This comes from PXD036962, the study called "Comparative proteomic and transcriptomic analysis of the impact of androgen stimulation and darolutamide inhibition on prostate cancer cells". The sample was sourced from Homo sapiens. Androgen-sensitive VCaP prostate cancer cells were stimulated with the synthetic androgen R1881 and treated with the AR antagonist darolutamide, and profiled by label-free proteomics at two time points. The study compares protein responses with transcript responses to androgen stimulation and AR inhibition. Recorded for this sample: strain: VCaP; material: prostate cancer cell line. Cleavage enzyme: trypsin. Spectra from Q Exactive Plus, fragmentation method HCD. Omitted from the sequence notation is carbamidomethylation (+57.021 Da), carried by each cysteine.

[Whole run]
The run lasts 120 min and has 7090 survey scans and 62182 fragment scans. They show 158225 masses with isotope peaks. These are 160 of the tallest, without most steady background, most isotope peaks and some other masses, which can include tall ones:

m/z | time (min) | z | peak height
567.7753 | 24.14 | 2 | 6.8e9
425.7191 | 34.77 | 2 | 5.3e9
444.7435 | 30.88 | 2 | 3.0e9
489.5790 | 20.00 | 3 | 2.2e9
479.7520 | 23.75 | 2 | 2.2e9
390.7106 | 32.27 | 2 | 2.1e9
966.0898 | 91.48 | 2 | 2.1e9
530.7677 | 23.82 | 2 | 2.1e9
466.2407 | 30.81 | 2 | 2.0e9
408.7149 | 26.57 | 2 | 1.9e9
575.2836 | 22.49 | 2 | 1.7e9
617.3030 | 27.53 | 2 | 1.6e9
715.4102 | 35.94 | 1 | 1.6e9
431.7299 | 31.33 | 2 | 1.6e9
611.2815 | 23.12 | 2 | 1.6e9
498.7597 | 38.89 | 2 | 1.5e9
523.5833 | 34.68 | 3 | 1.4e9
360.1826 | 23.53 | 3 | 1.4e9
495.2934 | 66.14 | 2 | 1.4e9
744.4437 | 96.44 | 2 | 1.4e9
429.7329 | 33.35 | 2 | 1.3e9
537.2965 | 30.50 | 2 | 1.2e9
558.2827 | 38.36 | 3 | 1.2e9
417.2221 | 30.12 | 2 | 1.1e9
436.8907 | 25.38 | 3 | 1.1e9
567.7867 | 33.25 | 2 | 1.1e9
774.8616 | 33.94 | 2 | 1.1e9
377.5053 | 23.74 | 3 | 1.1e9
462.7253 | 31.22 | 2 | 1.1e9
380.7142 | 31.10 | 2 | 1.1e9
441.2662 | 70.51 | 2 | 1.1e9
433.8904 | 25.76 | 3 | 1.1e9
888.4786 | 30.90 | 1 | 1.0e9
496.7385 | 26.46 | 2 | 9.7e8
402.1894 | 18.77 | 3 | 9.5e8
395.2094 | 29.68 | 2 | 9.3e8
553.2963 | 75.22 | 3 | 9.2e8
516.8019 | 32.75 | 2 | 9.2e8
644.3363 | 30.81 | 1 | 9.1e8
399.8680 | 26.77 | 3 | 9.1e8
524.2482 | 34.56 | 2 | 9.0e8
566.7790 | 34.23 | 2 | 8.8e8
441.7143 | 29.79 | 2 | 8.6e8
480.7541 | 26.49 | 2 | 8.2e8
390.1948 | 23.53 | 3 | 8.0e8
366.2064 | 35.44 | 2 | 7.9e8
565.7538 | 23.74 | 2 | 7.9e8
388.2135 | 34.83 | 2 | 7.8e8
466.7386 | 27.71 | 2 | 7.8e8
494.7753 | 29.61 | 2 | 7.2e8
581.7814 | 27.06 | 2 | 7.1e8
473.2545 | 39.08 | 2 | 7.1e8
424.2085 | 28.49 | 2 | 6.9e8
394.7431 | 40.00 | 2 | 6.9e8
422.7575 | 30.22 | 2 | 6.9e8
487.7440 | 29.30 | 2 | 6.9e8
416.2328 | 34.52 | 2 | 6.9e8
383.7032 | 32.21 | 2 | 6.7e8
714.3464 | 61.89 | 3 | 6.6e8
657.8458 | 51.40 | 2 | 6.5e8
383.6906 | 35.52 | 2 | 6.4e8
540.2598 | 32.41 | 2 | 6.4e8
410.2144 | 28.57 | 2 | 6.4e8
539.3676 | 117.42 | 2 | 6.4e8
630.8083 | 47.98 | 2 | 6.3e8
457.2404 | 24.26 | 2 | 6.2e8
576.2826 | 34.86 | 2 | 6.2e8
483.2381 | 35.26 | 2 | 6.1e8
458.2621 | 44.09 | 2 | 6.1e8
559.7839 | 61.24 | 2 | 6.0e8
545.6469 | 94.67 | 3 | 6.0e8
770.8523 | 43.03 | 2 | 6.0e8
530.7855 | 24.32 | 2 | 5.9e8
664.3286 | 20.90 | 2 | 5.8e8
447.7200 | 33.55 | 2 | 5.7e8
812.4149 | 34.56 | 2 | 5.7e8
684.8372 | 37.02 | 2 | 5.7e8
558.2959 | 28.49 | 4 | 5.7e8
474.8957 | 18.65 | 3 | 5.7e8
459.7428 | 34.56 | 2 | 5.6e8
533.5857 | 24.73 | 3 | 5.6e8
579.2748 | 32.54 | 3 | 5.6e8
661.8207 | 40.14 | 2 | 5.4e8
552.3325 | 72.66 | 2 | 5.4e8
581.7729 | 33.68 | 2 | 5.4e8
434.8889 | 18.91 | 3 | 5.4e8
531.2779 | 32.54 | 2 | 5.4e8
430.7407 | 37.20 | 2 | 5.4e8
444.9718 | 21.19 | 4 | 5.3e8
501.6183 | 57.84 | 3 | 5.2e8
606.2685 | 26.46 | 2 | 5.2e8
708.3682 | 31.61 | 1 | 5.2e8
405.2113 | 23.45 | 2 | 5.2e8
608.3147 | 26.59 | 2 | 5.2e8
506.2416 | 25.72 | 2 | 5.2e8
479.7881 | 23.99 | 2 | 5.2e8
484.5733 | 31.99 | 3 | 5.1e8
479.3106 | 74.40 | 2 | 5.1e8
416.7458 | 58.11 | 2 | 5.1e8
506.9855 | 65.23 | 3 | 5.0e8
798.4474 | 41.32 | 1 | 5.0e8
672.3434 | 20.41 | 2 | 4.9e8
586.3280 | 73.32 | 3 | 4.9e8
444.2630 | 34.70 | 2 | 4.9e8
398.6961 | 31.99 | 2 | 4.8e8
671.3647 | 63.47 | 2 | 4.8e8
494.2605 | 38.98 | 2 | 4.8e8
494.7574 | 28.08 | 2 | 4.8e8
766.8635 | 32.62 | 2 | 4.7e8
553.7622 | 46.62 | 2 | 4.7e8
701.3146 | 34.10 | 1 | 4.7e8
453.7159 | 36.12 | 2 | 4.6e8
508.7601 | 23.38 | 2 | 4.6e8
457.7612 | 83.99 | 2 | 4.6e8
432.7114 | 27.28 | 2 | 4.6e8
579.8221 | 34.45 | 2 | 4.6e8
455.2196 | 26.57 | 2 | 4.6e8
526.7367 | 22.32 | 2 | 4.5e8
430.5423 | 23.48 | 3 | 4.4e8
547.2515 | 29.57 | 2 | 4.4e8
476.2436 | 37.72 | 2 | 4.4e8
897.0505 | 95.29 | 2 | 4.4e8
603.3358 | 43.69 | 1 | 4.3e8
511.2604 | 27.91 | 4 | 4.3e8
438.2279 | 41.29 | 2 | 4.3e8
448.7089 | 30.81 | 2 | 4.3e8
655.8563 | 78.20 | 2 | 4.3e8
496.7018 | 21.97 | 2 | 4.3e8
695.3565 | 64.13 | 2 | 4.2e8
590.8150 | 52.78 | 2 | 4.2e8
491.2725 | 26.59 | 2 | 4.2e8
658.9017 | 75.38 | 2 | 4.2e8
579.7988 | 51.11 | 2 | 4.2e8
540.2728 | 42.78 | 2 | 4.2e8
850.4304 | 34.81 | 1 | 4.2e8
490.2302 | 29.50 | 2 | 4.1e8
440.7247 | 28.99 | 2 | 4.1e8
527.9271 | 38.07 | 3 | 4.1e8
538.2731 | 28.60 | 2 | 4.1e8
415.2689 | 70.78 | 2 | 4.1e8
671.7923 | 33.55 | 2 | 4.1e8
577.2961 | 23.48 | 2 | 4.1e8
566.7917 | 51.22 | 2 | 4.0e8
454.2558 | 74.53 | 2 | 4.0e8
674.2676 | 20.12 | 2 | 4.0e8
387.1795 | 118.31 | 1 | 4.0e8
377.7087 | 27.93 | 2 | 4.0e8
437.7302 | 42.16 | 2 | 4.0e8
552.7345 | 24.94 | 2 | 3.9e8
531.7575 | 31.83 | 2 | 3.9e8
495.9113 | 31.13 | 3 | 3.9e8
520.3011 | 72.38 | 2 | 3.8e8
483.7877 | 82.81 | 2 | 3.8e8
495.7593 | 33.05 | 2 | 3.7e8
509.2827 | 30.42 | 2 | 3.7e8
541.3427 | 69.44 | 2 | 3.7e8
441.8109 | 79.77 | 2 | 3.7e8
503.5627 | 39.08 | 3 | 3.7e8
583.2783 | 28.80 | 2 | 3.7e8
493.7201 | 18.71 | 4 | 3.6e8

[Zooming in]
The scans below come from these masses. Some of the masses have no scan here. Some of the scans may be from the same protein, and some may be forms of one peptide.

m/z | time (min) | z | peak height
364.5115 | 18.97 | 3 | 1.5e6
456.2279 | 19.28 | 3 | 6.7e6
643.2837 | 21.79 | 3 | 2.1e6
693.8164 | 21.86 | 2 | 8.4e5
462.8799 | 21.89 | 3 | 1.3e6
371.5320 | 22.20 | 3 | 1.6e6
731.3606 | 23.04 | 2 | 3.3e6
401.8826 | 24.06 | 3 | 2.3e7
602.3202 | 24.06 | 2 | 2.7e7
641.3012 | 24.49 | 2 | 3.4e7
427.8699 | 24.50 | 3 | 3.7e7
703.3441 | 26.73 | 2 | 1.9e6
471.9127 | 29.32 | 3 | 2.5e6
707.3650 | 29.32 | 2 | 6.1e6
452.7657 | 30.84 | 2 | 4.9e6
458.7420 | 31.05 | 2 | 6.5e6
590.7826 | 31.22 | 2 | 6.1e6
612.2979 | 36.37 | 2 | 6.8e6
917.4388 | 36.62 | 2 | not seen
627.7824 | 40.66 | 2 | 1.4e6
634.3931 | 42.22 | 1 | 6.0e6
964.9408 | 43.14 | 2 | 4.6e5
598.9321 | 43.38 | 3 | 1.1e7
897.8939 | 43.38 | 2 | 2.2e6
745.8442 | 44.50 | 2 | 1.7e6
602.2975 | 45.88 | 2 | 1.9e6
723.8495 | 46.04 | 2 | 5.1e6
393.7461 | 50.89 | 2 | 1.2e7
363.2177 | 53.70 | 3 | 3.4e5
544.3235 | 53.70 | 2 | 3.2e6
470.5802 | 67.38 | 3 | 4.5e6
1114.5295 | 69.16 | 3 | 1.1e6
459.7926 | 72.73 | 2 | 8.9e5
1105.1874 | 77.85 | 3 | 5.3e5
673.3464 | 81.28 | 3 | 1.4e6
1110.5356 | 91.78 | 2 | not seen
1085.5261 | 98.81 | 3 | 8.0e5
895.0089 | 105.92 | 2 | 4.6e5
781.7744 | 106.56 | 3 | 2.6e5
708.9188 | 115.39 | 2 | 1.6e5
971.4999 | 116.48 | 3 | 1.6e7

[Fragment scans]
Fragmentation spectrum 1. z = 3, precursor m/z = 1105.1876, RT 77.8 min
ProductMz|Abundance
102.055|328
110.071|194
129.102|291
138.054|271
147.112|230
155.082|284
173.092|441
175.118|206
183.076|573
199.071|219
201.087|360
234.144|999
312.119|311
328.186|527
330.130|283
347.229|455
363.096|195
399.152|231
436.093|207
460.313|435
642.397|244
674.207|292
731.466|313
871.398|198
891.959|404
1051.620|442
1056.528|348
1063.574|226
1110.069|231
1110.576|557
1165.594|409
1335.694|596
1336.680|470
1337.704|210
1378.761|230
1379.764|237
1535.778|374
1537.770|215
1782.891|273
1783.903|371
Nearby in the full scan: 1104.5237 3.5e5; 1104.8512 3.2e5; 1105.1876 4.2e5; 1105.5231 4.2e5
Peptide matches: no peptide assigned

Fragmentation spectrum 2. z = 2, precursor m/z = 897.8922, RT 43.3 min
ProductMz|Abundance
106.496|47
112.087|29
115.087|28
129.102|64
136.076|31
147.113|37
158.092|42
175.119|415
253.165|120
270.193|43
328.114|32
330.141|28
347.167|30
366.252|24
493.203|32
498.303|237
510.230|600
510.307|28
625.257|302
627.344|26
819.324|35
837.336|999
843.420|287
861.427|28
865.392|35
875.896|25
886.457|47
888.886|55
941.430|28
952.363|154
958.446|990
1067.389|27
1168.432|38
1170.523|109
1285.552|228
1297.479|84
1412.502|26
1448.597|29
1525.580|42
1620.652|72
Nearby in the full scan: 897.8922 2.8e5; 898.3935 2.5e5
Peptide matches:
- IRLDETDDPDDYGDR, 99%
Peak assignments: 175.12 [y1]; 347.17 [y3]; 510.23 [y4]; 625.26 [y5]; 837.34 [y7]; 952.36 [y8]; 1067.39 [y9]; 1168.43 [y10]; 1297.48 [y11]; 1412.50 [y12]; 1525.58 [y13]; 270.19 [b2]; 498.30 [b4]; 627.34 [b5]; 843.42 [b7]; 958.45 [b8]; 1170.52 [b10]; 1285.55 [b11]; 1620.65 [b14]; 158.09 [y1-17]; 330.14 [y3-17]; 493.20 [y4-17]; 819.32 [y7-18]; 253.17 [b2-17]; 366.25 [b3-17]; 888.89 [prec-18^2]; 328.11 [int DDP]; 112.09 [immonium R-17]; 136.08 [immonium Y]

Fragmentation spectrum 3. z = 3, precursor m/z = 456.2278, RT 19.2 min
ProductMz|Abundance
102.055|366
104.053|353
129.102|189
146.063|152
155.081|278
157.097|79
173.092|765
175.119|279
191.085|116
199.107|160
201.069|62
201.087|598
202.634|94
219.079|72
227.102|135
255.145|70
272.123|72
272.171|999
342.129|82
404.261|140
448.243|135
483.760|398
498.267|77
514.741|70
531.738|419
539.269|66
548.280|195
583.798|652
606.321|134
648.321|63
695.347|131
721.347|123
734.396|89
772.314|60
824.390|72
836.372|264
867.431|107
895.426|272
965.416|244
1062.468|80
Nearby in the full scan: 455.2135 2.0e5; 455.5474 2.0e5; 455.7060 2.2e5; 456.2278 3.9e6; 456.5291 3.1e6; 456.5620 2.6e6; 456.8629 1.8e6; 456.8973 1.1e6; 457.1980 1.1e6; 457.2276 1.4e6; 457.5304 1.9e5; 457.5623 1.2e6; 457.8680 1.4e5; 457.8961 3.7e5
Peptide matches: none found

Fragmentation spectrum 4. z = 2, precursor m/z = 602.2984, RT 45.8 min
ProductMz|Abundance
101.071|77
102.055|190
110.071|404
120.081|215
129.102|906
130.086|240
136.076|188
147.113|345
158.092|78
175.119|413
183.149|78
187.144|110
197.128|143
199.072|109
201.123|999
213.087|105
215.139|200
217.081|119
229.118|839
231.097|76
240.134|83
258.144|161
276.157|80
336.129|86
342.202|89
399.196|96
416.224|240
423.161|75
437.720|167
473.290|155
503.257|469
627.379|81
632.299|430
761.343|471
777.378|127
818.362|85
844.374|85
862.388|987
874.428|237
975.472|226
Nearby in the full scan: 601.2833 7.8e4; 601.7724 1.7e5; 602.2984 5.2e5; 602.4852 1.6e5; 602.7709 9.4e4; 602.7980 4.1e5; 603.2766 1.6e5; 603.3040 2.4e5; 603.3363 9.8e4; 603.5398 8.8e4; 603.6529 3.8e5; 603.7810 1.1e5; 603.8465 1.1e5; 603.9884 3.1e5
Peptide matches:
- DLLTEESPSGR, 99%
Peak assignments: 175.12 [y1]; 416.22 [y4]; 503.26 [y5]; 632.30 [y6]; 761.34 [y7]; 862.39 [y8]; 975.47 [y9]; 229.12 [b2]; 342.20 [b3]; 158.09 [y1-17]; 399.20 [y4-17]; 844.37 [y8-18]; 201.12 [a2]; 187.14 [int LT-28]; 197.13 [int LT-18]; 199.07 [int ES-18]; 213.09 [int TE-18]; 215.14 [int LT]; 217.08 [int ES]; 231.10 [int TE]; 102.06 [immonium E]

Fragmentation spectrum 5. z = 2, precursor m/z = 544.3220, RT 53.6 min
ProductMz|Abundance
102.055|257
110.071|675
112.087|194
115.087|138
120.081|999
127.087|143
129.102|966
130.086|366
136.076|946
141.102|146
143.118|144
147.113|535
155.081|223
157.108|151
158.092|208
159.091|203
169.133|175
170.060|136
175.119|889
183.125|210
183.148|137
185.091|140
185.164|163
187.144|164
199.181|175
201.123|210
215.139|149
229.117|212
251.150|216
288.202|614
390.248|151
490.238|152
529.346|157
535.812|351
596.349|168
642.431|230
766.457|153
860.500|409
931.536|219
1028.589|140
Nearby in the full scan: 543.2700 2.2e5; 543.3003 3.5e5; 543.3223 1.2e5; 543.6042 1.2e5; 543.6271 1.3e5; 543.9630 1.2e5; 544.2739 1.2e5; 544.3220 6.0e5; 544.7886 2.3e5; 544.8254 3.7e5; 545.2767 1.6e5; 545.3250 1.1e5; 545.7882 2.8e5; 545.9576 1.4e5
Peptide matches:
- RAPSIALGFR, 99%
Peak assignments: 175.12 [y1]; 860.50 [y8]; 931.54 [y9]; 596.35 [b6]; 766.46 [b8]; 157.11 [y1-18]; 158.09 [y1-17]; 535.81 [prec-17^2]; 112.09 [immonium R-17]; 120.08 [immonium F]

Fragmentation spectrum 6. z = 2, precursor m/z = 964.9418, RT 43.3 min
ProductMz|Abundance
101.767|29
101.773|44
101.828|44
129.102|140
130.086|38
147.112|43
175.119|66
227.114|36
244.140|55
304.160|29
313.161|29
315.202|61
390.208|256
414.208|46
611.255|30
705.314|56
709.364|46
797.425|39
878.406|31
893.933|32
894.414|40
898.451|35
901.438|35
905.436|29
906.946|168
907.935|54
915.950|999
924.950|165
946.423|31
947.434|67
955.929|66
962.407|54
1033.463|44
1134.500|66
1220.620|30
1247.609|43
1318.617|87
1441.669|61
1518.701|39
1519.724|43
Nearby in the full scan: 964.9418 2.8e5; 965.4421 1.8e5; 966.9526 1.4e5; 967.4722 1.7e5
Peptide matches:
- SRS[Phospho]TVALTAAGEAEDGTGR, 90%
- SRST[Phospho]VALTAAGEAEDGTGR, 5%
The site of the modification is ambiguous.
Peak assignments (best match): 175.12 [y1]; 390.21 [y4]; 705.31 [y7]; 962.41 [y10]; 1033.46 [y11]; 1134.50 [y12]; 1318.62 [y14]; 244.14 [b2]; 611.26 [b5]; 227.11 [b2-17]; 313.16 [b3-98]; 414.21 [b4-98]; 878.41 [b8-18]; 915.95 [prec-98^2]; 955.93 [prec-18^2]

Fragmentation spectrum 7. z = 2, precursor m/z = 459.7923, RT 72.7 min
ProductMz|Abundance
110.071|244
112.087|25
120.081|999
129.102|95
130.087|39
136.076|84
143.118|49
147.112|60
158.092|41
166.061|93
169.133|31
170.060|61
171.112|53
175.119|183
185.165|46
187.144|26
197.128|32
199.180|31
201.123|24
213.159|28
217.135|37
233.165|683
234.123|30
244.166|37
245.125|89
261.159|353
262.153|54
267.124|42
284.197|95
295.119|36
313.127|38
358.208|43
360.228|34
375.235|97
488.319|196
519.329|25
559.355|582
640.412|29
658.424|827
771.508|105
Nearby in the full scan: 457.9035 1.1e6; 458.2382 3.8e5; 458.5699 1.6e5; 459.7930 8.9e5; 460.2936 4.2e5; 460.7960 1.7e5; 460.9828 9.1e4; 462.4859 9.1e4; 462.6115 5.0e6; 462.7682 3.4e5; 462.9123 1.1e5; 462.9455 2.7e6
Peptide matches:
- FLVALISR, 99%
Peak assignments: 175.12 [y1]; 262.15 [y2]; 375.24 [y3]; 488.32 [y4]; 559.36 [y5]; 658.42 [y6]; 771.51 [y7]; 261.16 [b2]; 360.23 [b3]; 158.09 [y1-17]; 245.13 [y2-17]; 358.21 [y3-17]; 640.41 [y6-18]; 233.17 [a2]; 143.12 [int VA-28]; 171.11 [int VA]; 185.17 [int LV-28]; 201.12 [int IS]; 213.16 [int LV]; 284.20 [int LVA]; 112.09 [immonium R-17]; 120.08 [immonium F]

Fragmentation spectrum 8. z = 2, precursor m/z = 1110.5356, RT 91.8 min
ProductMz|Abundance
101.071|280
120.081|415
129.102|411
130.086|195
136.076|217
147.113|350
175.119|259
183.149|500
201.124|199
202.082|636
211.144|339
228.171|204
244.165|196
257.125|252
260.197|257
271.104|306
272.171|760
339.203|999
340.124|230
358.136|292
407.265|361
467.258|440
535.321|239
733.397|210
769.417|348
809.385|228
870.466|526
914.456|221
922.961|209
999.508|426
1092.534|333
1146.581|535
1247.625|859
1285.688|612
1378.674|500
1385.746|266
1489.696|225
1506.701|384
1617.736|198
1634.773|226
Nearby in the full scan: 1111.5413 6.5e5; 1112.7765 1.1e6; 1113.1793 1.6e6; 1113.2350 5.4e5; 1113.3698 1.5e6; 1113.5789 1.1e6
Peptide matches:
- SNSSPLQQMTFETSFQFLK, 99%
Peak assignments: 147.11 [y1]; 260.20 [y2]; 407.27 [y3]; 535.32 [y4]; 769.42 [y6]; 870.47 [y7]; 999.51 [y8]; 1146.58 [y9]; 1247.63 [y10]; 1378.67 [y11]; 1506.70 [y12]; 1634.77 [y13]; 922.96 [y15^2]; 202.08 [b2]; 129.10 [y1-18]; 130.09 [y1-17]; 1489.70 [y12-17]; 1617.74 [y13-17]; 809.39 [y13-17^2]; 914.46 [y15-17^2]; 271.10 [b3-18]; 358.14 [b4-18]; 183.15 [int PL-28]; 211.14 [int PL]; 257.13 [int QQ]; 339.20 [int PLQ]; 467.26 [int PLQQ]; 101.07 [immonium Q]; 120.08 [immonium F]

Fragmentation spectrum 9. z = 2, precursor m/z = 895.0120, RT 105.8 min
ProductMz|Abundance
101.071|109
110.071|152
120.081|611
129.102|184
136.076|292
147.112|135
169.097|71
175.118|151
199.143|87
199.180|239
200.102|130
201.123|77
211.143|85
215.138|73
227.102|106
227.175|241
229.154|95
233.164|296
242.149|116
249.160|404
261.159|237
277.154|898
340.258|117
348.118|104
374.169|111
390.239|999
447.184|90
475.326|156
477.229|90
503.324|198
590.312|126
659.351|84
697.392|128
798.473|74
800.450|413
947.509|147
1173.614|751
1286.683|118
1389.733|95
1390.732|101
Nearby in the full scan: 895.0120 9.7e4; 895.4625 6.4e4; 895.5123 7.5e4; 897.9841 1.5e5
Peptide matches:
- IYLILPEFPLLQDSK, 99%
Peak assignments: 147.11 [y1]; 477.23 [y4]; 590.31 [y5]; 800.45 [y7]; 947.51 [y8]; 1173.61 [y10]; 277.15 [b2]; 390.24 [b3]; 503.32 [b4]; 129.10 [y1-18]; 249.16 [a2]; 475.33 [a4]; 199.18 [int LI-28]; 211.14 [int LP]; 227.10 [int PE]; 227.18 [int LI]; 242.15 [int LQ]; 340.26 [int LIL]; 374.17 [int PEF]; 697.39 [int PEFPLL]; 101.07 [immonium Q]; 120.08 [immonium F]; 136.08 [immonium Y]

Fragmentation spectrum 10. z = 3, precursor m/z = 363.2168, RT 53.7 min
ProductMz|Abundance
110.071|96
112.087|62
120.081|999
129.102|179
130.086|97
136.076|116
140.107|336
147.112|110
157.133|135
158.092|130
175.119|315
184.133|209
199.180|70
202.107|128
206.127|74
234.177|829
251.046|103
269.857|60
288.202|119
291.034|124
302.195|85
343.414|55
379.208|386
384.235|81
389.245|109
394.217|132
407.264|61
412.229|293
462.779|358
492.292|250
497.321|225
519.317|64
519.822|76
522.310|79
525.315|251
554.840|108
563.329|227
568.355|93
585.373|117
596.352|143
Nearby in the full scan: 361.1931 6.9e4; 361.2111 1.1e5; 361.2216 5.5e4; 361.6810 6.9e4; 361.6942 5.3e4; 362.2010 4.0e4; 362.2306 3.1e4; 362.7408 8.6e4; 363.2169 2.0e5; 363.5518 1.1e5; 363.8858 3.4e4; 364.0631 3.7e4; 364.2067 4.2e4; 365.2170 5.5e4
Peptide matches:
- RAPSIALGFR, 99%
Peak assignments: 175.12 [y1]; 379.21 [y3]; 492.29 [y4]; 563.33 [y5]; 412.23 [b4]; 525.32 [b5]; 596.35 [b6]; 158.09 [y1-17]; 394.22 [b4-18]; 384.24 [a4]; 497.32 [a5]; 568.36 [a6]; 112.09 [immonium R-17]; 120.08 [immonium F]

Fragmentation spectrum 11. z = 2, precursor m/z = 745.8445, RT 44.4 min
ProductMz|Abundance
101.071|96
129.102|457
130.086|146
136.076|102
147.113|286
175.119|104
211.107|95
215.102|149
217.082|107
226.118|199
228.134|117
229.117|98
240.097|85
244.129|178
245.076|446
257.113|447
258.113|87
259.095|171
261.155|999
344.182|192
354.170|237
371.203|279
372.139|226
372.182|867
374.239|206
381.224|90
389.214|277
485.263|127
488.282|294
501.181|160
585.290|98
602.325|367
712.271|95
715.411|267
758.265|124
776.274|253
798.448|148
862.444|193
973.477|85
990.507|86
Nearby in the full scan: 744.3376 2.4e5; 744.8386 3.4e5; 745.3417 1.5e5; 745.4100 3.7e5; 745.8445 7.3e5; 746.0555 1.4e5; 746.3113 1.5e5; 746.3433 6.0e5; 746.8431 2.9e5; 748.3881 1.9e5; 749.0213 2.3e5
Peptide matches:
- [Formyl]-EVDEQM[Oxidation]LNVQNK, 90%
Peak assignments: 147.11 [y1]; 261.16 [y2]; 389.21 [y3]; 488.28 [y4]; 602.33 [y5]; 715.41 [y6]; 862.44 [y7]; 990.51 [y8]; 257.11 [b2]; 372.14 [b3]; 501.18 [b4]; 776.27 [b6]; 129.10 [y1-18]; 130.09 [y1-17]; 244.13 [y2-17]; 371.20 [y3-18]; 798.45 [y7-64]; 973.48 [y8-17]; 758.27 [b6-18]; 229.12 [a2]; 215.10 [int VD]; 217.08 [int DE-28]; 228.13 [int LN]; 245.08 [int DE]; 101.07 [immonium Q]

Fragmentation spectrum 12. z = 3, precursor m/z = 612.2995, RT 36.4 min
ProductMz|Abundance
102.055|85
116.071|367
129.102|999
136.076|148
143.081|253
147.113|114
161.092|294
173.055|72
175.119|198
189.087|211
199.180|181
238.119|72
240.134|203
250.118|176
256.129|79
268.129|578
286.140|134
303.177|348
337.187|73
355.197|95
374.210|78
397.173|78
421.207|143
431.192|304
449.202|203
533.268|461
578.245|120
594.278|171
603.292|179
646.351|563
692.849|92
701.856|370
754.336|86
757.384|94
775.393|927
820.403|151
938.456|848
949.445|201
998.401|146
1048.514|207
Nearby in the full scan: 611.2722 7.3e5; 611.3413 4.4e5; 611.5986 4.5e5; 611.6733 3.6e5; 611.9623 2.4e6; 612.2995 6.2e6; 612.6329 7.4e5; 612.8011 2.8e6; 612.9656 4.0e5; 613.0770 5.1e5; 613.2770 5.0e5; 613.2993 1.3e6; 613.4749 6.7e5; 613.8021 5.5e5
Peptide matches:
- STN[Deamidated]GAPGTVVESEEEKAK with an M+1 precursor, 50%
- STNGAPGTVVESEEEKAK with an M+2 precursor, 40%
Either deamidation, or the instrument picked a heavier isotope.
Peak assignments (best match): 147.11 [y1]; 820.40 [y7]; 949.45 [y8]; 1048.51 [y9]; 701.86 [y13^2]; 189.09 [b2]; 129.10 [y1-18]; 692.85 [y13-18^2]; 161.09 [a2]; 102.06 [immonium E]

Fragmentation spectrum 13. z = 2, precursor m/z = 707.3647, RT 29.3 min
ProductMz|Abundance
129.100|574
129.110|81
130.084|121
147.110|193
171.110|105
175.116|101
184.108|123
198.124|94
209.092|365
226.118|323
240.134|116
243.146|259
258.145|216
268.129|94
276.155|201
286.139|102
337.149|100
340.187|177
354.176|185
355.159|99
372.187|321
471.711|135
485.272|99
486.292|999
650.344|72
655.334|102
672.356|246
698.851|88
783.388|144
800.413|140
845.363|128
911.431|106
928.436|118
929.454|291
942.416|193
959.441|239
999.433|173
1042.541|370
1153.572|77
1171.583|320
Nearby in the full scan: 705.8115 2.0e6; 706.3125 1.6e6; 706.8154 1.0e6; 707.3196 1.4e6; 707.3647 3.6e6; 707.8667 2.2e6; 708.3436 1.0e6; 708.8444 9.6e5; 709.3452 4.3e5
Peptide matches:
- NKELEQGEPLEK, 99%
Peak assignments: 147.11 [y1]; 276.16 [y2]; 486.29 [y4]; 672.36 [y6]; 800.41 [y7]; 929.45 [y8]; 1042.54 [y9]; 1171.58 [y10]; 650.34 [y11^2]; 243.15 [b2]; 372.19 [b3]; 485.27 [b4]; 928.44 [b8]; 258.15 [y2-18]; 655.33 [y6-17]; 783.39 [y7-17]; 1153.57 [y10-18]; 226.12 [b2-17]; 354.18 [b3-18]; 355.16 [b3-17]; 698.85 [prec-17^2]; 340.19 [int EPL]
Further peaks fit a co-eluting peptide: LGDQGPPEEAEDR (2+, m/z 706.82): 286.14 [b3]; 845.36 [y7]; 942.42 [y8]; 999.43 [y9]

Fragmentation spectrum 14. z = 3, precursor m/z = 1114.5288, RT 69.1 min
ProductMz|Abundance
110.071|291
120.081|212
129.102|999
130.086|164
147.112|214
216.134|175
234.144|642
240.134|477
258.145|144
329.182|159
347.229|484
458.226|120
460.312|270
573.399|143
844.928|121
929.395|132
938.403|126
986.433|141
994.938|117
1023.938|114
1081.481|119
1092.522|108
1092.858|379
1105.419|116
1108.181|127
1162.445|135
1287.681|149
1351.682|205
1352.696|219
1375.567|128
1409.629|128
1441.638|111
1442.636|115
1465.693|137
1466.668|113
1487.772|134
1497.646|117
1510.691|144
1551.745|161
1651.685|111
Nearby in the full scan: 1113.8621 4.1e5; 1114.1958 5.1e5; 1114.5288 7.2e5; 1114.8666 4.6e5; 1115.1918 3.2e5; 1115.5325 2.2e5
Peptide matches: no peptide assigned

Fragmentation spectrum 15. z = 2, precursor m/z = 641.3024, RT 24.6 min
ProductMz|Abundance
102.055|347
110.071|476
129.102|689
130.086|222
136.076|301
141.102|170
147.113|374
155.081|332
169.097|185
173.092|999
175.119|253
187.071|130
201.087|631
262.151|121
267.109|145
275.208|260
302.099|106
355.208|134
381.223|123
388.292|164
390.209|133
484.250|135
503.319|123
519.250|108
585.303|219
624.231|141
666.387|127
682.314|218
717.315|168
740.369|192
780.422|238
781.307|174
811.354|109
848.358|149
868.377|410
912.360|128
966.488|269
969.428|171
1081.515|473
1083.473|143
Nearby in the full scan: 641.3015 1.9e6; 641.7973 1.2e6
Peptide matches:
- AEDGENYDIKK, 99%
Peak assignments: 147.11 [y1]; 275.21 [y2]; 388.29 [y3]; 503.32 [y4]; 666.39 [y5]; 780.42 [y6]; 966.49 [y8]; 1081.52 [y9]; 201.09 [b2]; 129.10 [y1-18]; 130.09 [y1-17]; 173.09 [a2]; 187.07 [int GE]; 302.10 [int EDG]; 102.06 [immonium E]; 136.08 [immonium Y]

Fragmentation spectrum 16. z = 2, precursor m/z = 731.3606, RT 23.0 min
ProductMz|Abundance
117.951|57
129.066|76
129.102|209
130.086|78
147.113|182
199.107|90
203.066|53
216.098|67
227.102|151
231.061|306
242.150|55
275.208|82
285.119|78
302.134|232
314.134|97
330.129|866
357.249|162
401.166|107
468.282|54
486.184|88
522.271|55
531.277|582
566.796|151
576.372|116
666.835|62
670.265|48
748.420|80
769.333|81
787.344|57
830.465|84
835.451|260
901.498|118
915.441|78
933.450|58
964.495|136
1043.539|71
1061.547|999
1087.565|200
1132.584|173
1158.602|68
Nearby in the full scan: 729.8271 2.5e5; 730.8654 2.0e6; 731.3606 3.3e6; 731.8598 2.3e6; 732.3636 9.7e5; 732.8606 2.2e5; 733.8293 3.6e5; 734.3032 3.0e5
Peptide matches:
- GASSAGEASEKEPLK with an M+1 precursor, 90%
Peak assignments: 147.11 [y1]; 357.25 [y3]; 830.47 [y7]; 901.50 [y8]; 1087.57 [y10]; 1158.60 [y11]; 666.84 [y13^2]; 129.07 [b2]; 216.10 [b3]; 129.10 [y1-18]; 130.09 [y1-17]; 468.28 [y4-18]; 285.12 [b4-18]
Further peaks fit a co-eluting peptide: DDVAPESGDTTVKK (2+, m/z 731.36): 231.06 [b2]; 275.21 [y2]; 330.13 [b3]; 401.17 [b4]; 576.37 [y5]; 748.42 [y7]; 835.45 [y8]; 964.50 [y9]; 1061.55 [y10]; 1132.58 [y11]

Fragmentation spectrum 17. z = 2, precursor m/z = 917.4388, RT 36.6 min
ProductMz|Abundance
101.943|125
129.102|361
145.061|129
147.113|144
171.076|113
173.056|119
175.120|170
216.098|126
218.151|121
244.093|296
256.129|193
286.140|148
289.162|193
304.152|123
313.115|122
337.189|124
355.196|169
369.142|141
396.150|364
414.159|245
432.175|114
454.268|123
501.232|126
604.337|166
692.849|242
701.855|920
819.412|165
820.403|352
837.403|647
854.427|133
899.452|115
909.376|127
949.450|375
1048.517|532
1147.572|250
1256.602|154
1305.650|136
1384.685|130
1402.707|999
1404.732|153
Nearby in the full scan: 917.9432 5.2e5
Peptide matches:
- STN[Deamidated]GAPGTVVESEEEKAK, 95%
Peak assignments: 147.11 [y1]; 218.15 [y2]; 604.34 [y5]; 820.40 [y7]; 949.45 [y8]; 1048.52 [y9]; 1147.57 [y10]; 1305.65 [y12]; 1402.71 [y13]; 701.86 [y13^2]; 432.18 [b5]; 129.10 [y1-18]; 1384.69 [y13-18]; 692.85 [y13-18^2]; 171.08 [b2-18]; 414.16 [b5-18]; 145.06 [int N[Deamidated]G-28]; 173.06 [int N[Deamidated]G]; 244.09 [int N[Deamidated]GA]; 256.13 [int PGT]; 355.20 [int PGTV]; 454.27 [int PGTVV]

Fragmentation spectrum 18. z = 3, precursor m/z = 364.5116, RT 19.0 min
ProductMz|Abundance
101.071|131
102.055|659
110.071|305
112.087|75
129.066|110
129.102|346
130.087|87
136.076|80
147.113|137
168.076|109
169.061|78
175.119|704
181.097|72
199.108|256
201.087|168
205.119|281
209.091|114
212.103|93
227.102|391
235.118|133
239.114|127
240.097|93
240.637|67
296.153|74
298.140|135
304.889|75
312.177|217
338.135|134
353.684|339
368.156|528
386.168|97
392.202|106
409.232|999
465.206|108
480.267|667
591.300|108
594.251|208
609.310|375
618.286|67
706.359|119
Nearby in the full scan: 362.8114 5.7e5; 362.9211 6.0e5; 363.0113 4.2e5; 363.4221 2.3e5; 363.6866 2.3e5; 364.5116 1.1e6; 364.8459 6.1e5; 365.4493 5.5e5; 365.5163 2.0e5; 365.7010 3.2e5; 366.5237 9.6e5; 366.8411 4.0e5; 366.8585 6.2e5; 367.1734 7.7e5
Peptide matches:
- QGAEPEAPHR, 99%
Peak assignments: 175.12 [y1]; 312.18 [y2]; 409.23 [y3]; 205.12 [y3^2]; 480.27 [y4]; 240.64 [y4^2]; 609.31 [y5]; 706.36 [y6]; 353.68 [y6^2]; 386.17 [b4]; 392.20 [y3-17]; 591.30 [y5-18]; 296.15 [y5-18^2]; 168.08 [b2-18]; 169.06 [b2-17]; 239.11 [b3-18]; 240.10 [b3-17]; 368.16 [b4-18]; 465.21 [b5-18]; 594.25 [b6-18]; 101.07 [a1]; 129.07 [int GA]; 199.11 [int EP-28]; 201.09 [int AE]; 209.09 [int EP-18]; 227.10 [int EP]; 235.12 [int PH]; 298.14 [int AEP]; 102.06 [immonium E]; 110.07 [immonium H]; 112.09 [immonium R-17]

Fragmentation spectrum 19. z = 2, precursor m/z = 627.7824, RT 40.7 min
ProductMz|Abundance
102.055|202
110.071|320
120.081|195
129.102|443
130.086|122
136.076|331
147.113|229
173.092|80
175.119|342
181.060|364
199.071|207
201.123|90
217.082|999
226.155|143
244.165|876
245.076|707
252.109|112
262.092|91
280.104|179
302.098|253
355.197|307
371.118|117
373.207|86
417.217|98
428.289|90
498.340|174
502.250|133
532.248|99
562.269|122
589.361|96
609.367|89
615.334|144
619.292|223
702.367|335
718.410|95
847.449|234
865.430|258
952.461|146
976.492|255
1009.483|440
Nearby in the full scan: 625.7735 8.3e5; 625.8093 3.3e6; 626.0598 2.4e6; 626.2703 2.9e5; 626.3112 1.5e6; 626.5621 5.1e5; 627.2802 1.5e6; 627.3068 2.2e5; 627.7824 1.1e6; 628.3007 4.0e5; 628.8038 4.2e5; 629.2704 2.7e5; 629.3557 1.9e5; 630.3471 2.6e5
Peptide matches: unknown

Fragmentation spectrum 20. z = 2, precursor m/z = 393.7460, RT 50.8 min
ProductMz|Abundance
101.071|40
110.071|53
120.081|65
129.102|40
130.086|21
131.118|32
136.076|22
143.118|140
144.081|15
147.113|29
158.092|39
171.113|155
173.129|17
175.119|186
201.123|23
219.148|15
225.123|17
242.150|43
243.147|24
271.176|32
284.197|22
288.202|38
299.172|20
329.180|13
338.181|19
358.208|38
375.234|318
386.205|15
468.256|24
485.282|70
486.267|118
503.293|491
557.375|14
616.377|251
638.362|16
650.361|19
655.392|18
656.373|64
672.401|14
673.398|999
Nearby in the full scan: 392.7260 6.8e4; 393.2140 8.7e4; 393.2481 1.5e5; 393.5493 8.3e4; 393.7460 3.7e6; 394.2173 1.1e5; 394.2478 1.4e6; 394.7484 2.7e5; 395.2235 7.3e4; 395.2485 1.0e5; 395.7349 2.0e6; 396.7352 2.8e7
Peptide matches:
- LGLQSLR, 99%
Peak assignments: 175.12 [y1]; 288.20 [y2]; 375.23 [y3]; 503.29 [y4]; 616.38 [y5]; 673.40 [y6]; 171.11 [b2]; 284.20 [b3]; 158.09 [y1-17]; 271.18 [y2-17]; 358.21 [y3-17]; 485.28 [y4-18]; 486.27 [y4-17]; 243.15 [y4-18^2]; 655.39 [y6-18]; 656.37 [y6-17]; 143.12 [a2]; 173.13 [int SL-28]; 201.12 [int SL]; 242.15 [int LQ]; 299.17 [int GLQ]; 329.18 [int LQS]; 386.21 [int GLQS]; 101.07 [immonium Q]

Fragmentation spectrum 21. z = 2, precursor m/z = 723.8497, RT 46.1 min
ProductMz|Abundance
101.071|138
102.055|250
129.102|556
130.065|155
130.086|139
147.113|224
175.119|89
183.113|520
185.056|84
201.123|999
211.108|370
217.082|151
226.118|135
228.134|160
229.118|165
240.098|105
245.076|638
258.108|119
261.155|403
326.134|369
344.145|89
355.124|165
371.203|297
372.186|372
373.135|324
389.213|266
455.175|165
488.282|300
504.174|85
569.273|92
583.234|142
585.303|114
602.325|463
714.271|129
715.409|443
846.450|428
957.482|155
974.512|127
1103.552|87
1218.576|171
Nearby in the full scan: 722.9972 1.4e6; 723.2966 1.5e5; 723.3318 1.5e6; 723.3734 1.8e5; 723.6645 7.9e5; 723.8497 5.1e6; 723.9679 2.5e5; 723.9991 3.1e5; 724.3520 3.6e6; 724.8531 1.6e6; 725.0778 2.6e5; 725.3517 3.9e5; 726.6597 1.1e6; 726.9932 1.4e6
Compared with scan 11, the neutral mass is about 43.99 Da lighter. Shared peaks include that scan's y1, y2, y3, y4, y5 and y6.
Peptide matches:
- EVDEQMLNVQNK, 99%
Peak assignments: 147.11 [y1]; 261.16 [y2]; 389.21 [y3]; 488.28 [y4]; 602.33 [y5]; 715.41 [y6]; 846.45 [y7]; 974.51 [y8]; 1103.55 [y9]; 1218.58 [y10]; 229.12 [b2]; 344.15 [b3]; 129.10 [y1-18]; 130.09 [y1-17]; 371.20 [y3-18]; 372.19 [y3-17]; 585.30 [y5-17]; 957.48 [y8-17]; 211.11 [b2-18]; 326.13 [b3-18]; 455.18 [b4-18]; 583.23 [b5-18]; 714.27 [b6-18]; 102.06 [a1]; 201.12 [a2]; 217.08 [int DE-28]; 228.13 [int LN]; 240.10 [int EQ-18]; 245.08 [int DE]; 258.11 [int EQ]; 355.12 [int DEQ-18]; 373.14 [int DEQ]; 504.17 [int DEQM]; 101.07 [immonium Q]

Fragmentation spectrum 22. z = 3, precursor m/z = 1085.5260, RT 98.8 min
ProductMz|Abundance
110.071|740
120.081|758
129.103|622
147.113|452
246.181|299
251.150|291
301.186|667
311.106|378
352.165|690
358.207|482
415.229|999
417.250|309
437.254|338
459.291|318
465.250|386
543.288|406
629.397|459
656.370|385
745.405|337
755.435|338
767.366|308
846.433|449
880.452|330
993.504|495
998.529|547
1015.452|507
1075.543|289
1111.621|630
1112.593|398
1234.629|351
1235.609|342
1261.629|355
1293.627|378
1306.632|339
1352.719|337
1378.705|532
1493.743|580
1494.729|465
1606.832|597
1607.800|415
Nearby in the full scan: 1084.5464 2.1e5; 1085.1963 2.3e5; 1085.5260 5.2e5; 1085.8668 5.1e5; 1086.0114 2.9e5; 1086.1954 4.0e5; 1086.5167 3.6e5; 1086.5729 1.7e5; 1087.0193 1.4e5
Peptide matches:
- LDGVSSHALSDSSTEFMHQIIDQVLQGGPGK with an M+1 precursor, 85%
Peak assignments: 147.11 [y1]; 301.19 [y3]; 358.21 [y4]; 415.23 [y5]; 543.29 [y6]; 656.37 [y7]; 755.44 [y8]; 998.53 [y10]; 1111.62 [y11]; 745.41 [y14^2]; 767.37 [b8]; 880.45 [b9]; 1015.45 [b19^2]; 129.10 [y1-18]; 1235.61 [y23-17^2]; 110.07 [immonium H]; 120.08 [immonium F]

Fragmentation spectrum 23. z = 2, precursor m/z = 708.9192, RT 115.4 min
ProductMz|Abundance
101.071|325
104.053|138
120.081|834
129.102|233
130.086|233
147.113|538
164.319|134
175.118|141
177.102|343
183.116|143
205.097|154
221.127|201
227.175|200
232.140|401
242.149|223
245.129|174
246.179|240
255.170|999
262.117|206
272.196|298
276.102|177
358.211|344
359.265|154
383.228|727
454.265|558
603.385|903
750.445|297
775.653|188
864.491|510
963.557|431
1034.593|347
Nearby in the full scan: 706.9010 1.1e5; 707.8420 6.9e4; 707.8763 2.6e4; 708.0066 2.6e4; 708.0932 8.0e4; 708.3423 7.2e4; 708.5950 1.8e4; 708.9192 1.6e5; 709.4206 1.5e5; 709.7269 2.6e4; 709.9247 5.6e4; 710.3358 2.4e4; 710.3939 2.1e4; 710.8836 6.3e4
Peptide matches:
- [Formyl]-ILQAVNFPFLVK, 90%
Peak assignments: 147.11 [y1]; 246.18 [y2]; 359.27 [y3]; 603.39 [y5]; 750.45 [y6]; 864.49 [y7]; 963.56 [y8]; 1034.59 [y9]; 255.17 [b2]; 383.23 [b3]; 454.27 [b4]; 129.10 [y1-18]; 130.09 [y1-17]; 227.18 [a2]; 242.15 [int LQ]; 245.13 [int FP]; 262.12 [int NF]; 358.21 [int PFL]; 101.07 [immonium Q]; 120.08 [immonium F]

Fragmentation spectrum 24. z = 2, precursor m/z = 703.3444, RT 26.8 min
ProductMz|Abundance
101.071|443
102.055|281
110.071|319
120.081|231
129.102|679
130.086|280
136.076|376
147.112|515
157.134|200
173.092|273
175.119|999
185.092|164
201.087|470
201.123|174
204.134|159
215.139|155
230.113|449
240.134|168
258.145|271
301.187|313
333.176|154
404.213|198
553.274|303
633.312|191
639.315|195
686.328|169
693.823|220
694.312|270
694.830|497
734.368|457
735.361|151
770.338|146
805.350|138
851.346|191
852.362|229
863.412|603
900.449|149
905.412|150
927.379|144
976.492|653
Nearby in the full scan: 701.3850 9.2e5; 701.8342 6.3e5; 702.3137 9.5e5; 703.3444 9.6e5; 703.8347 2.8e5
Peptide matches:
- AETQLETTQAGEK, 99%
Peak assignments: 147.11 [y1]; 333.18 [y3]; 404.21 [y4]; 633.31 [y6]; 734.37 [y7]; 863.41 [y8]; 976.49 [y9]; 201.09 [b2]; 129.10 [y1-18]; 130.09 [y1-17]; 258.15 [y2-18]; 173.09 [a2]; 694.83 [prec-17^2]; 101.07 [immonium Q]; 102.06 [immonium E]

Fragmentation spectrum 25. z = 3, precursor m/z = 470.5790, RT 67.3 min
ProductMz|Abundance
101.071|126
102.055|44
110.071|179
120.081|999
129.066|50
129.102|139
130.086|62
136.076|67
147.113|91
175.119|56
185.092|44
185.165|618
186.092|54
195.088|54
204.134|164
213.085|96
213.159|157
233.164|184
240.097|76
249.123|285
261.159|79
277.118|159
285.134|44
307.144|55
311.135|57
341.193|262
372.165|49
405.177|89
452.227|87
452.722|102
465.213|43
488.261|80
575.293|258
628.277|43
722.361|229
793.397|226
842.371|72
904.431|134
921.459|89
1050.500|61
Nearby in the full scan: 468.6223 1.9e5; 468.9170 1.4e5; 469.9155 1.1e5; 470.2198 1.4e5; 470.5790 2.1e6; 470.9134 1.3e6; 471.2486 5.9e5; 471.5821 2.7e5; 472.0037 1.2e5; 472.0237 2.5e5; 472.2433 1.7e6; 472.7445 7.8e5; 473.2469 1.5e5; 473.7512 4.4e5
Peptide matches:
- VLFEQAFSFHGK, 99%
Peak assignments: 147.11 [y1]; 204.13 [y2]; 341.19 [y3]; 488.26 [y4]; 575.29 [y5]; 722.36 [y6]; 793.40 [y7]; 921.46 [y8]; 1050.50 [y9]; 213.16 [b2]; 129.10 [y1-18]; 130.09 [y1-17]; 904.43 [y8-17]; 452.23 [y8-18^2]; 452.72 [y8-17^2]; 185.17 [a2]; 195.09 [int HG]; 233.16 [int LF-28]; 249.12 [int FE-28]; 261.16 [int LF]; 277.12 [int FE]; 285.13 [int FH]; 372.17 [int SFH]; 405.18 [int FEQ]; 101.07 [immonium Q]; 102.06 [immonium E]; 110.07 [immonium H]; 120.08 [immonium F]

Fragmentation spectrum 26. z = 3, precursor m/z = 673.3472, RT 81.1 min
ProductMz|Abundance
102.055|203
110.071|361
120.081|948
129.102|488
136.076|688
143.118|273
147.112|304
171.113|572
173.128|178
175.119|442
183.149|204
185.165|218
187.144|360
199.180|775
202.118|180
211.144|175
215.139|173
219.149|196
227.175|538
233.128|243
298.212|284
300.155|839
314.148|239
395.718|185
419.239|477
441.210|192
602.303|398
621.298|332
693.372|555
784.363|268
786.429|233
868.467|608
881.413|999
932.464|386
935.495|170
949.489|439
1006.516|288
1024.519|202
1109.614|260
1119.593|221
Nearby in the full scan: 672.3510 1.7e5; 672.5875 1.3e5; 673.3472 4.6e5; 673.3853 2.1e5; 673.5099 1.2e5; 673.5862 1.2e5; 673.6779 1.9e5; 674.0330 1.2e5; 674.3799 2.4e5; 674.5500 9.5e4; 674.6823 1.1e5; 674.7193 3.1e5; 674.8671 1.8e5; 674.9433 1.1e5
Peptide matches:
- YRPLYPFSLPYSDFPR, 99%
Peak assignments: 175.12 [y1]; 419.24 [y3]; 621.30 [y5]; 784.36 [y6]; 881.41 [y7]; 441.21 [y7^2]; 693.37 [b5]; 395.72 [b6^2]; 1024.52 [b8]; 1006.52 [b8-18]; 1119.59 [b9-18]; 120.08 [immonium F]; 136.08 [immonium Y]

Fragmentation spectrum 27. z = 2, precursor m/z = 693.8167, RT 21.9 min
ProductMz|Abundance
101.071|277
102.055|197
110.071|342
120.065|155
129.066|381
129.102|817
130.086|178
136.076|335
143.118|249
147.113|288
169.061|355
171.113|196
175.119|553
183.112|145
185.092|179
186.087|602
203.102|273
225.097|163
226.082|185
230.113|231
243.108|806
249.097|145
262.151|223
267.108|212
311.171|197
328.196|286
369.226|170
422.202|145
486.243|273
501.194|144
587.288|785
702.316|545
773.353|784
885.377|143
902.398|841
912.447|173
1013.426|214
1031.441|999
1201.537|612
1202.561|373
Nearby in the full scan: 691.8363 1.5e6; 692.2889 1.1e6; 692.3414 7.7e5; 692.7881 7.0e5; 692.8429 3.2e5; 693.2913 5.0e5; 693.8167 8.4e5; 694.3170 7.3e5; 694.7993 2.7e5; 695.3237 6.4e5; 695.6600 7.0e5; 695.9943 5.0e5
Peptide matches:
- GQGLEEADTSHSR, 99%
Peak assignments: 175.12 [y1]; 262.15 [y2]; 486.24 [y4]; 587.29 [y5]; 702.32 [y6]; 773.35 [y7]; 902.40 [y8]; 1031.44 [y9]; 1201.54 [y11]; 186.09 [b2]; 243.11 [b3]; 885.38 [y8-17]; 1013.43 [y9-18]; 169.06 [b2-17]; 225.10 [b3-18]; 226.08 [b3-17]; 143.12 [int GL-28]; 171.11 [int GL]; 101.07 [immonium Q]; 102.06 [immonium E]; 110.07 [immonium H]

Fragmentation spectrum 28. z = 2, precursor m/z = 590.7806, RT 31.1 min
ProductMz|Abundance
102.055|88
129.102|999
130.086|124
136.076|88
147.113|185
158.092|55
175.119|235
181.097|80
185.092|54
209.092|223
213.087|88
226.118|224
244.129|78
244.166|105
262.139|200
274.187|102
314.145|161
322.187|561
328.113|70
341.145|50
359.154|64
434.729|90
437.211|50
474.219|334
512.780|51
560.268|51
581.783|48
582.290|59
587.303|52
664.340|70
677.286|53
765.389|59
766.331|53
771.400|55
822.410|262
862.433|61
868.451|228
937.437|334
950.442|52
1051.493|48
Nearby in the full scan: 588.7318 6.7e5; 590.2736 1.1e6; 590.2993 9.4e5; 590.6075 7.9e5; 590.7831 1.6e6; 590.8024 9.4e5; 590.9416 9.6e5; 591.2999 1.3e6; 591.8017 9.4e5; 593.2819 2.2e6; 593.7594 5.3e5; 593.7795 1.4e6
Peptide matches:
- DKDGTQVDFR, 90%
Peak assignments: 175.12 [y1]; 322.19 [y2]; 437.21 [y3]; 664.34 [y5]; 765.39 [y6]; 822.41 [y7]; 937.44 [y8]; 244.13 [b2]; 359.15 [b3]; 158.09 [y1-17]; 226.12 [b2-18]; 341.15 [b3-18]; 581.78 [prec-18^2]

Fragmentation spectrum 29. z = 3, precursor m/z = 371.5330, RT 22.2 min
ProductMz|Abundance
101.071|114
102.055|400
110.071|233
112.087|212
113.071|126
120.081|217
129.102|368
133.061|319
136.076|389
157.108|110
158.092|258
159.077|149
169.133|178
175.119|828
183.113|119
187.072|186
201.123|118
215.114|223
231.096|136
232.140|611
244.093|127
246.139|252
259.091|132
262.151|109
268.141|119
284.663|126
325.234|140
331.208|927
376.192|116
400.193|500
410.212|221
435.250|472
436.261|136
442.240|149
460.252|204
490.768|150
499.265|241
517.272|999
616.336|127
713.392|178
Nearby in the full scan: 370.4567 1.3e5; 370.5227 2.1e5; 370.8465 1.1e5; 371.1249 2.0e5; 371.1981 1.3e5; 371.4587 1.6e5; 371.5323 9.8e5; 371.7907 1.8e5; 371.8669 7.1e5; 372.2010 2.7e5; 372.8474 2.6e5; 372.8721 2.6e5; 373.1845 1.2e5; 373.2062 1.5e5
Peptide matches:
- DQRPVGEVGR, 99%
Peak assignments: 175.12 [y1]; 232.14 [y2]; 331.21 [y3]; 460.25 [y4]; 517.27 [y5]; 616.34 [y6]; 713.39 [y7]; 435.25 [y8^2]; 244.09 [b2]; 400.19 [b3]; 157.11 [y1-18]; 158.09 [y1-17]; 215.11 [y2-17]; 442.24 [y4-18]; 499.27 [y5-18]; 490.77 [y9-17^2]; 159.08 [int GE-28]; 187.07 [int GE]; 101.07 [immonium Q]; 102.06 [immonium E]; 112.09 [immonium R-17]

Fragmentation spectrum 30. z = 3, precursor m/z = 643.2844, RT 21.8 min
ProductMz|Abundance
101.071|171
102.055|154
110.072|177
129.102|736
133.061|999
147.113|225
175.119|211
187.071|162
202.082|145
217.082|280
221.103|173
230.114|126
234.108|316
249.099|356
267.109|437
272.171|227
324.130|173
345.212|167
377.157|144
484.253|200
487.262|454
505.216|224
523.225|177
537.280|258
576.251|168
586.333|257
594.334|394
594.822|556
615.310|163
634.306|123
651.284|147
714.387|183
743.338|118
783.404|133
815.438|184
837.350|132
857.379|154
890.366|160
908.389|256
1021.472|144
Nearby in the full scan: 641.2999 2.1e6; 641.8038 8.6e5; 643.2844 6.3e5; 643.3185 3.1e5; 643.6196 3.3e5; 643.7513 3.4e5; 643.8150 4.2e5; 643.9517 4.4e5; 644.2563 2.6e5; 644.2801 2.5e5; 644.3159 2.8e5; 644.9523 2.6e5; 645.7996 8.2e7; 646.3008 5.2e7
Peptide matches:
- EHGAQAGEGALKDSNNDTN, 99%
Peak assignments: 133.06 [y1]; 234.11 [y2]; 267.11 [b2]; 324.13 [b3]; 523.23 [b5]; 651.28 [b7]; 837.35 [b9]; 908.39 [b10]; 1021.47 [b11]; 217.08 [y2-17]; 249.10 [b2-18]; 377.16 [b4-18]; 505.22 [b5-18]; 576.25 [b6-18]; 890.37 [b10-18]; 102.06 [a1]; 187.07 [int GE]; 202.08 [int SN]; 101.07 [immonium Q]; 110.07 [immonium H]

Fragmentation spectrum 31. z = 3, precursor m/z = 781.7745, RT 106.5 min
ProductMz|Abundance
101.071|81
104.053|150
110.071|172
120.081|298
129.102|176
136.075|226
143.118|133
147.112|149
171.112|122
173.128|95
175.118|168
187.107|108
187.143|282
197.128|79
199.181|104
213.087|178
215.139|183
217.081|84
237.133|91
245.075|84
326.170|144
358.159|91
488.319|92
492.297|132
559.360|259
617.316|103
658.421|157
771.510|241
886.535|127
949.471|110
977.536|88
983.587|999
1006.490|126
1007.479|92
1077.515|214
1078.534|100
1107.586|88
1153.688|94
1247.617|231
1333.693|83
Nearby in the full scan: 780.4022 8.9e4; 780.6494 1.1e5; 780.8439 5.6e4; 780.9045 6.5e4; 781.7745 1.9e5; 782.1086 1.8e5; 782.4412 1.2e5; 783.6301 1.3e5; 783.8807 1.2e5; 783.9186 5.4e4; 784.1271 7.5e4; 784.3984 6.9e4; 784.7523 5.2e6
Peptide matches:
- DELLAQHAAGALGLPDLVAVLTR, 99%
Peak assignments: 175.12 [y1]; 488.32 [y4]; 559.36 [y5]; 658.42 [y6]; 771.51 [y7]; 886.54 [y8]; 983.59 [y9]; 492.30 [y9^2]; 1153.69 [y11]; 245.08 [b2]; 358.16 [b3]; 949.47 [b9]; 1006.49 [b10]; 1077.52 [b11]; 1247.62 [b13]; 217.08 [a2]; 143.12 [int LG-28]; 171.11 [int LG]; 187.14 [int LT-28]; 197.13 [int LT-18]; 213.09 [int PD]; 215.14 [int LT]; 326.17 [int LPD]; 101.07 [immonium Q]; 110.07 [immonium H]

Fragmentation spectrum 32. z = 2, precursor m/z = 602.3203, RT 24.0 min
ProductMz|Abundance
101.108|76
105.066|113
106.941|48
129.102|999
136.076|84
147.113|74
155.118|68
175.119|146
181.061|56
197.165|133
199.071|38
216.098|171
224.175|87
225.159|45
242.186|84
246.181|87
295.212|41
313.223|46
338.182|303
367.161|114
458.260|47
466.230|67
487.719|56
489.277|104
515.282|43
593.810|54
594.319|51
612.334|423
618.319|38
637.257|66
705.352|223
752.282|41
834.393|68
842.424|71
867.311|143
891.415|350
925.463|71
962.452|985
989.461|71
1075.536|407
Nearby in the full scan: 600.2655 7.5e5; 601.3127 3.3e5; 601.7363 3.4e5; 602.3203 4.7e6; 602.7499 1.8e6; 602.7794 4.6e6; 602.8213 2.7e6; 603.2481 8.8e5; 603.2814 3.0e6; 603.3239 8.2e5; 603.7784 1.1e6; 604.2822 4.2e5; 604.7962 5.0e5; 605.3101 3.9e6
Peptide matches:
- KLAGESESNLR, 99%
Peak assignments: 175.12 [y1]; 489.28 [y4]; 618.32 [y5]; 705.35 [y6]; 834.39 [y7]; 891.42 [y8]; 962.45 [y9]; 1075.54 [y10]; 242.19 [b2]; 313.22 [b3]; 224.18 [b2-18]; 225.16 [b2-17]; 295.21 [b3-18]; 101.11 [a1]; 593.81 [prec-17^2]

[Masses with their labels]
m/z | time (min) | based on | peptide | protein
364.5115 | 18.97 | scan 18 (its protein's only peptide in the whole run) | QGAEPEAPHR | SHROOM2 (rests on one peptide)
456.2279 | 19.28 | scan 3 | no label | -
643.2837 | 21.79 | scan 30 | EHGAQAGEGALKDSNNDTN | CHD6
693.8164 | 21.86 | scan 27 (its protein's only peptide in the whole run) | GQGLEEADTSHSR | SYNE4 (rests on one peptide)
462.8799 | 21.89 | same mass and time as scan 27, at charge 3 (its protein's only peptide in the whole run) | GQGLEEADTSHSR | SYNE4 (rests on one peptide)
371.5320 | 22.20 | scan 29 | DQRPVGEVGR | ALPK3
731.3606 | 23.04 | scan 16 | GASSAGEASEKEPLK with an M+1 precursor | ARVCF
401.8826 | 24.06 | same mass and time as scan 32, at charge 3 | KLAGESESNLR | VCP
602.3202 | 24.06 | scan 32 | KLAGESESNLR | VCP
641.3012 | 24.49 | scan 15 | AEDGENYDIKK | TBCA
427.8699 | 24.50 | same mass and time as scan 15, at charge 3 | AEDGENYDIKK | TBCA
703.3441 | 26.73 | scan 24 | AETQLETTQAGEK | ALPK3
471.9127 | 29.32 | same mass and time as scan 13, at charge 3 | NKELEQGEPLEK | FERMT1
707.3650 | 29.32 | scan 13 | NKELEQGEPLEK | FERMT1
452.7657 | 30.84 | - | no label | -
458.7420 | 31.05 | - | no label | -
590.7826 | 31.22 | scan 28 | DKDGTQVDFR | RBM6
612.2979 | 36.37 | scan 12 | STN[Deamidated]GAPGTVVESEEEKAK with an M+1 precursor (uncertain) | ZNF385B
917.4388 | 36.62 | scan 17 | STN[Deamidated]GAPGTVVESEEEKAK | ZNF385B
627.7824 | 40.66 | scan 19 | no label | -
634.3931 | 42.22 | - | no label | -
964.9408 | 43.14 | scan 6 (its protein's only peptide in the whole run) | SRS[Phospho]TVALTAAGEAEDGTGR (site uncertain) | SHROOM2 (rests on one peptide)
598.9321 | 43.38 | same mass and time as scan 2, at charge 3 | IRLDETDDPDDYGDR | CAPN1
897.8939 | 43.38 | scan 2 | IRLDETDDPDDYGDR | CAPN1
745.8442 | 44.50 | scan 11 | [Formyl]-EVDEQM[Oxidation]LNVQNK | TUBB4B (or a close relative)
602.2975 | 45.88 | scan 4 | DLLTEESPSGR | TTC3
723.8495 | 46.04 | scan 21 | EVDEQMLNVQNK | TUBB4B (or a close relative)
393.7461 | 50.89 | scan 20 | LGLQSLR | ARF4
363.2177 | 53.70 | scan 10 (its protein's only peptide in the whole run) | RAPSIALGFR | MFSD10 (rests on one peptide)
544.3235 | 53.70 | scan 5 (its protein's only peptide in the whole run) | RAPSIALGFR | MFSD10 (rests on one peptide)
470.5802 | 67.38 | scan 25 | VLFEQAFSFHGK | RCOR3 (or a close relative)
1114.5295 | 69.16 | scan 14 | no label | -
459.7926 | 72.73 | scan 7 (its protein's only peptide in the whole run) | FLVALISR | INPP5F (rests on one peptide)
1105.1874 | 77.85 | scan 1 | no label | -
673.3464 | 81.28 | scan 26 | YRPLYPFSLPYSDFPR | MRPL4
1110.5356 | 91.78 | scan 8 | SNSSPLQQMTFETSFQFLK | POLR1A
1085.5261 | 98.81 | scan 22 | LDGVSSHALSDSSTEFMHQIIDQVLQGGPGK with an M+1 precursor | CLMN
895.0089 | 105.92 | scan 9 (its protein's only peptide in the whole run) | IYLILPEFPLLQDSK | HERC3 (rests on one peptide)
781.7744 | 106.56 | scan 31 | DELLAQHAAGALGLPDLVAVLTR | EPPK1
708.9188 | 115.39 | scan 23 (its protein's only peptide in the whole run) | [Formyl]-ILQAVNFPFLVK | PRKACA (rests on one peptide)
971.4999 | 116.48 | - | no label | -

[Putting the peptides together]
- Scans 6 and 18: 2 peptides of Protein Shroom2 (SHROOM2, Q13796). These scans cover residues 644-662 and 1266-1275 of its 1616 residues.
- Scans 24 and 29: 2 peptides of Alpha-protein kinase 3 (ALPK3, Q96L96). These scans cover residues 667-679 and 1312-1321 of its 1705 residues.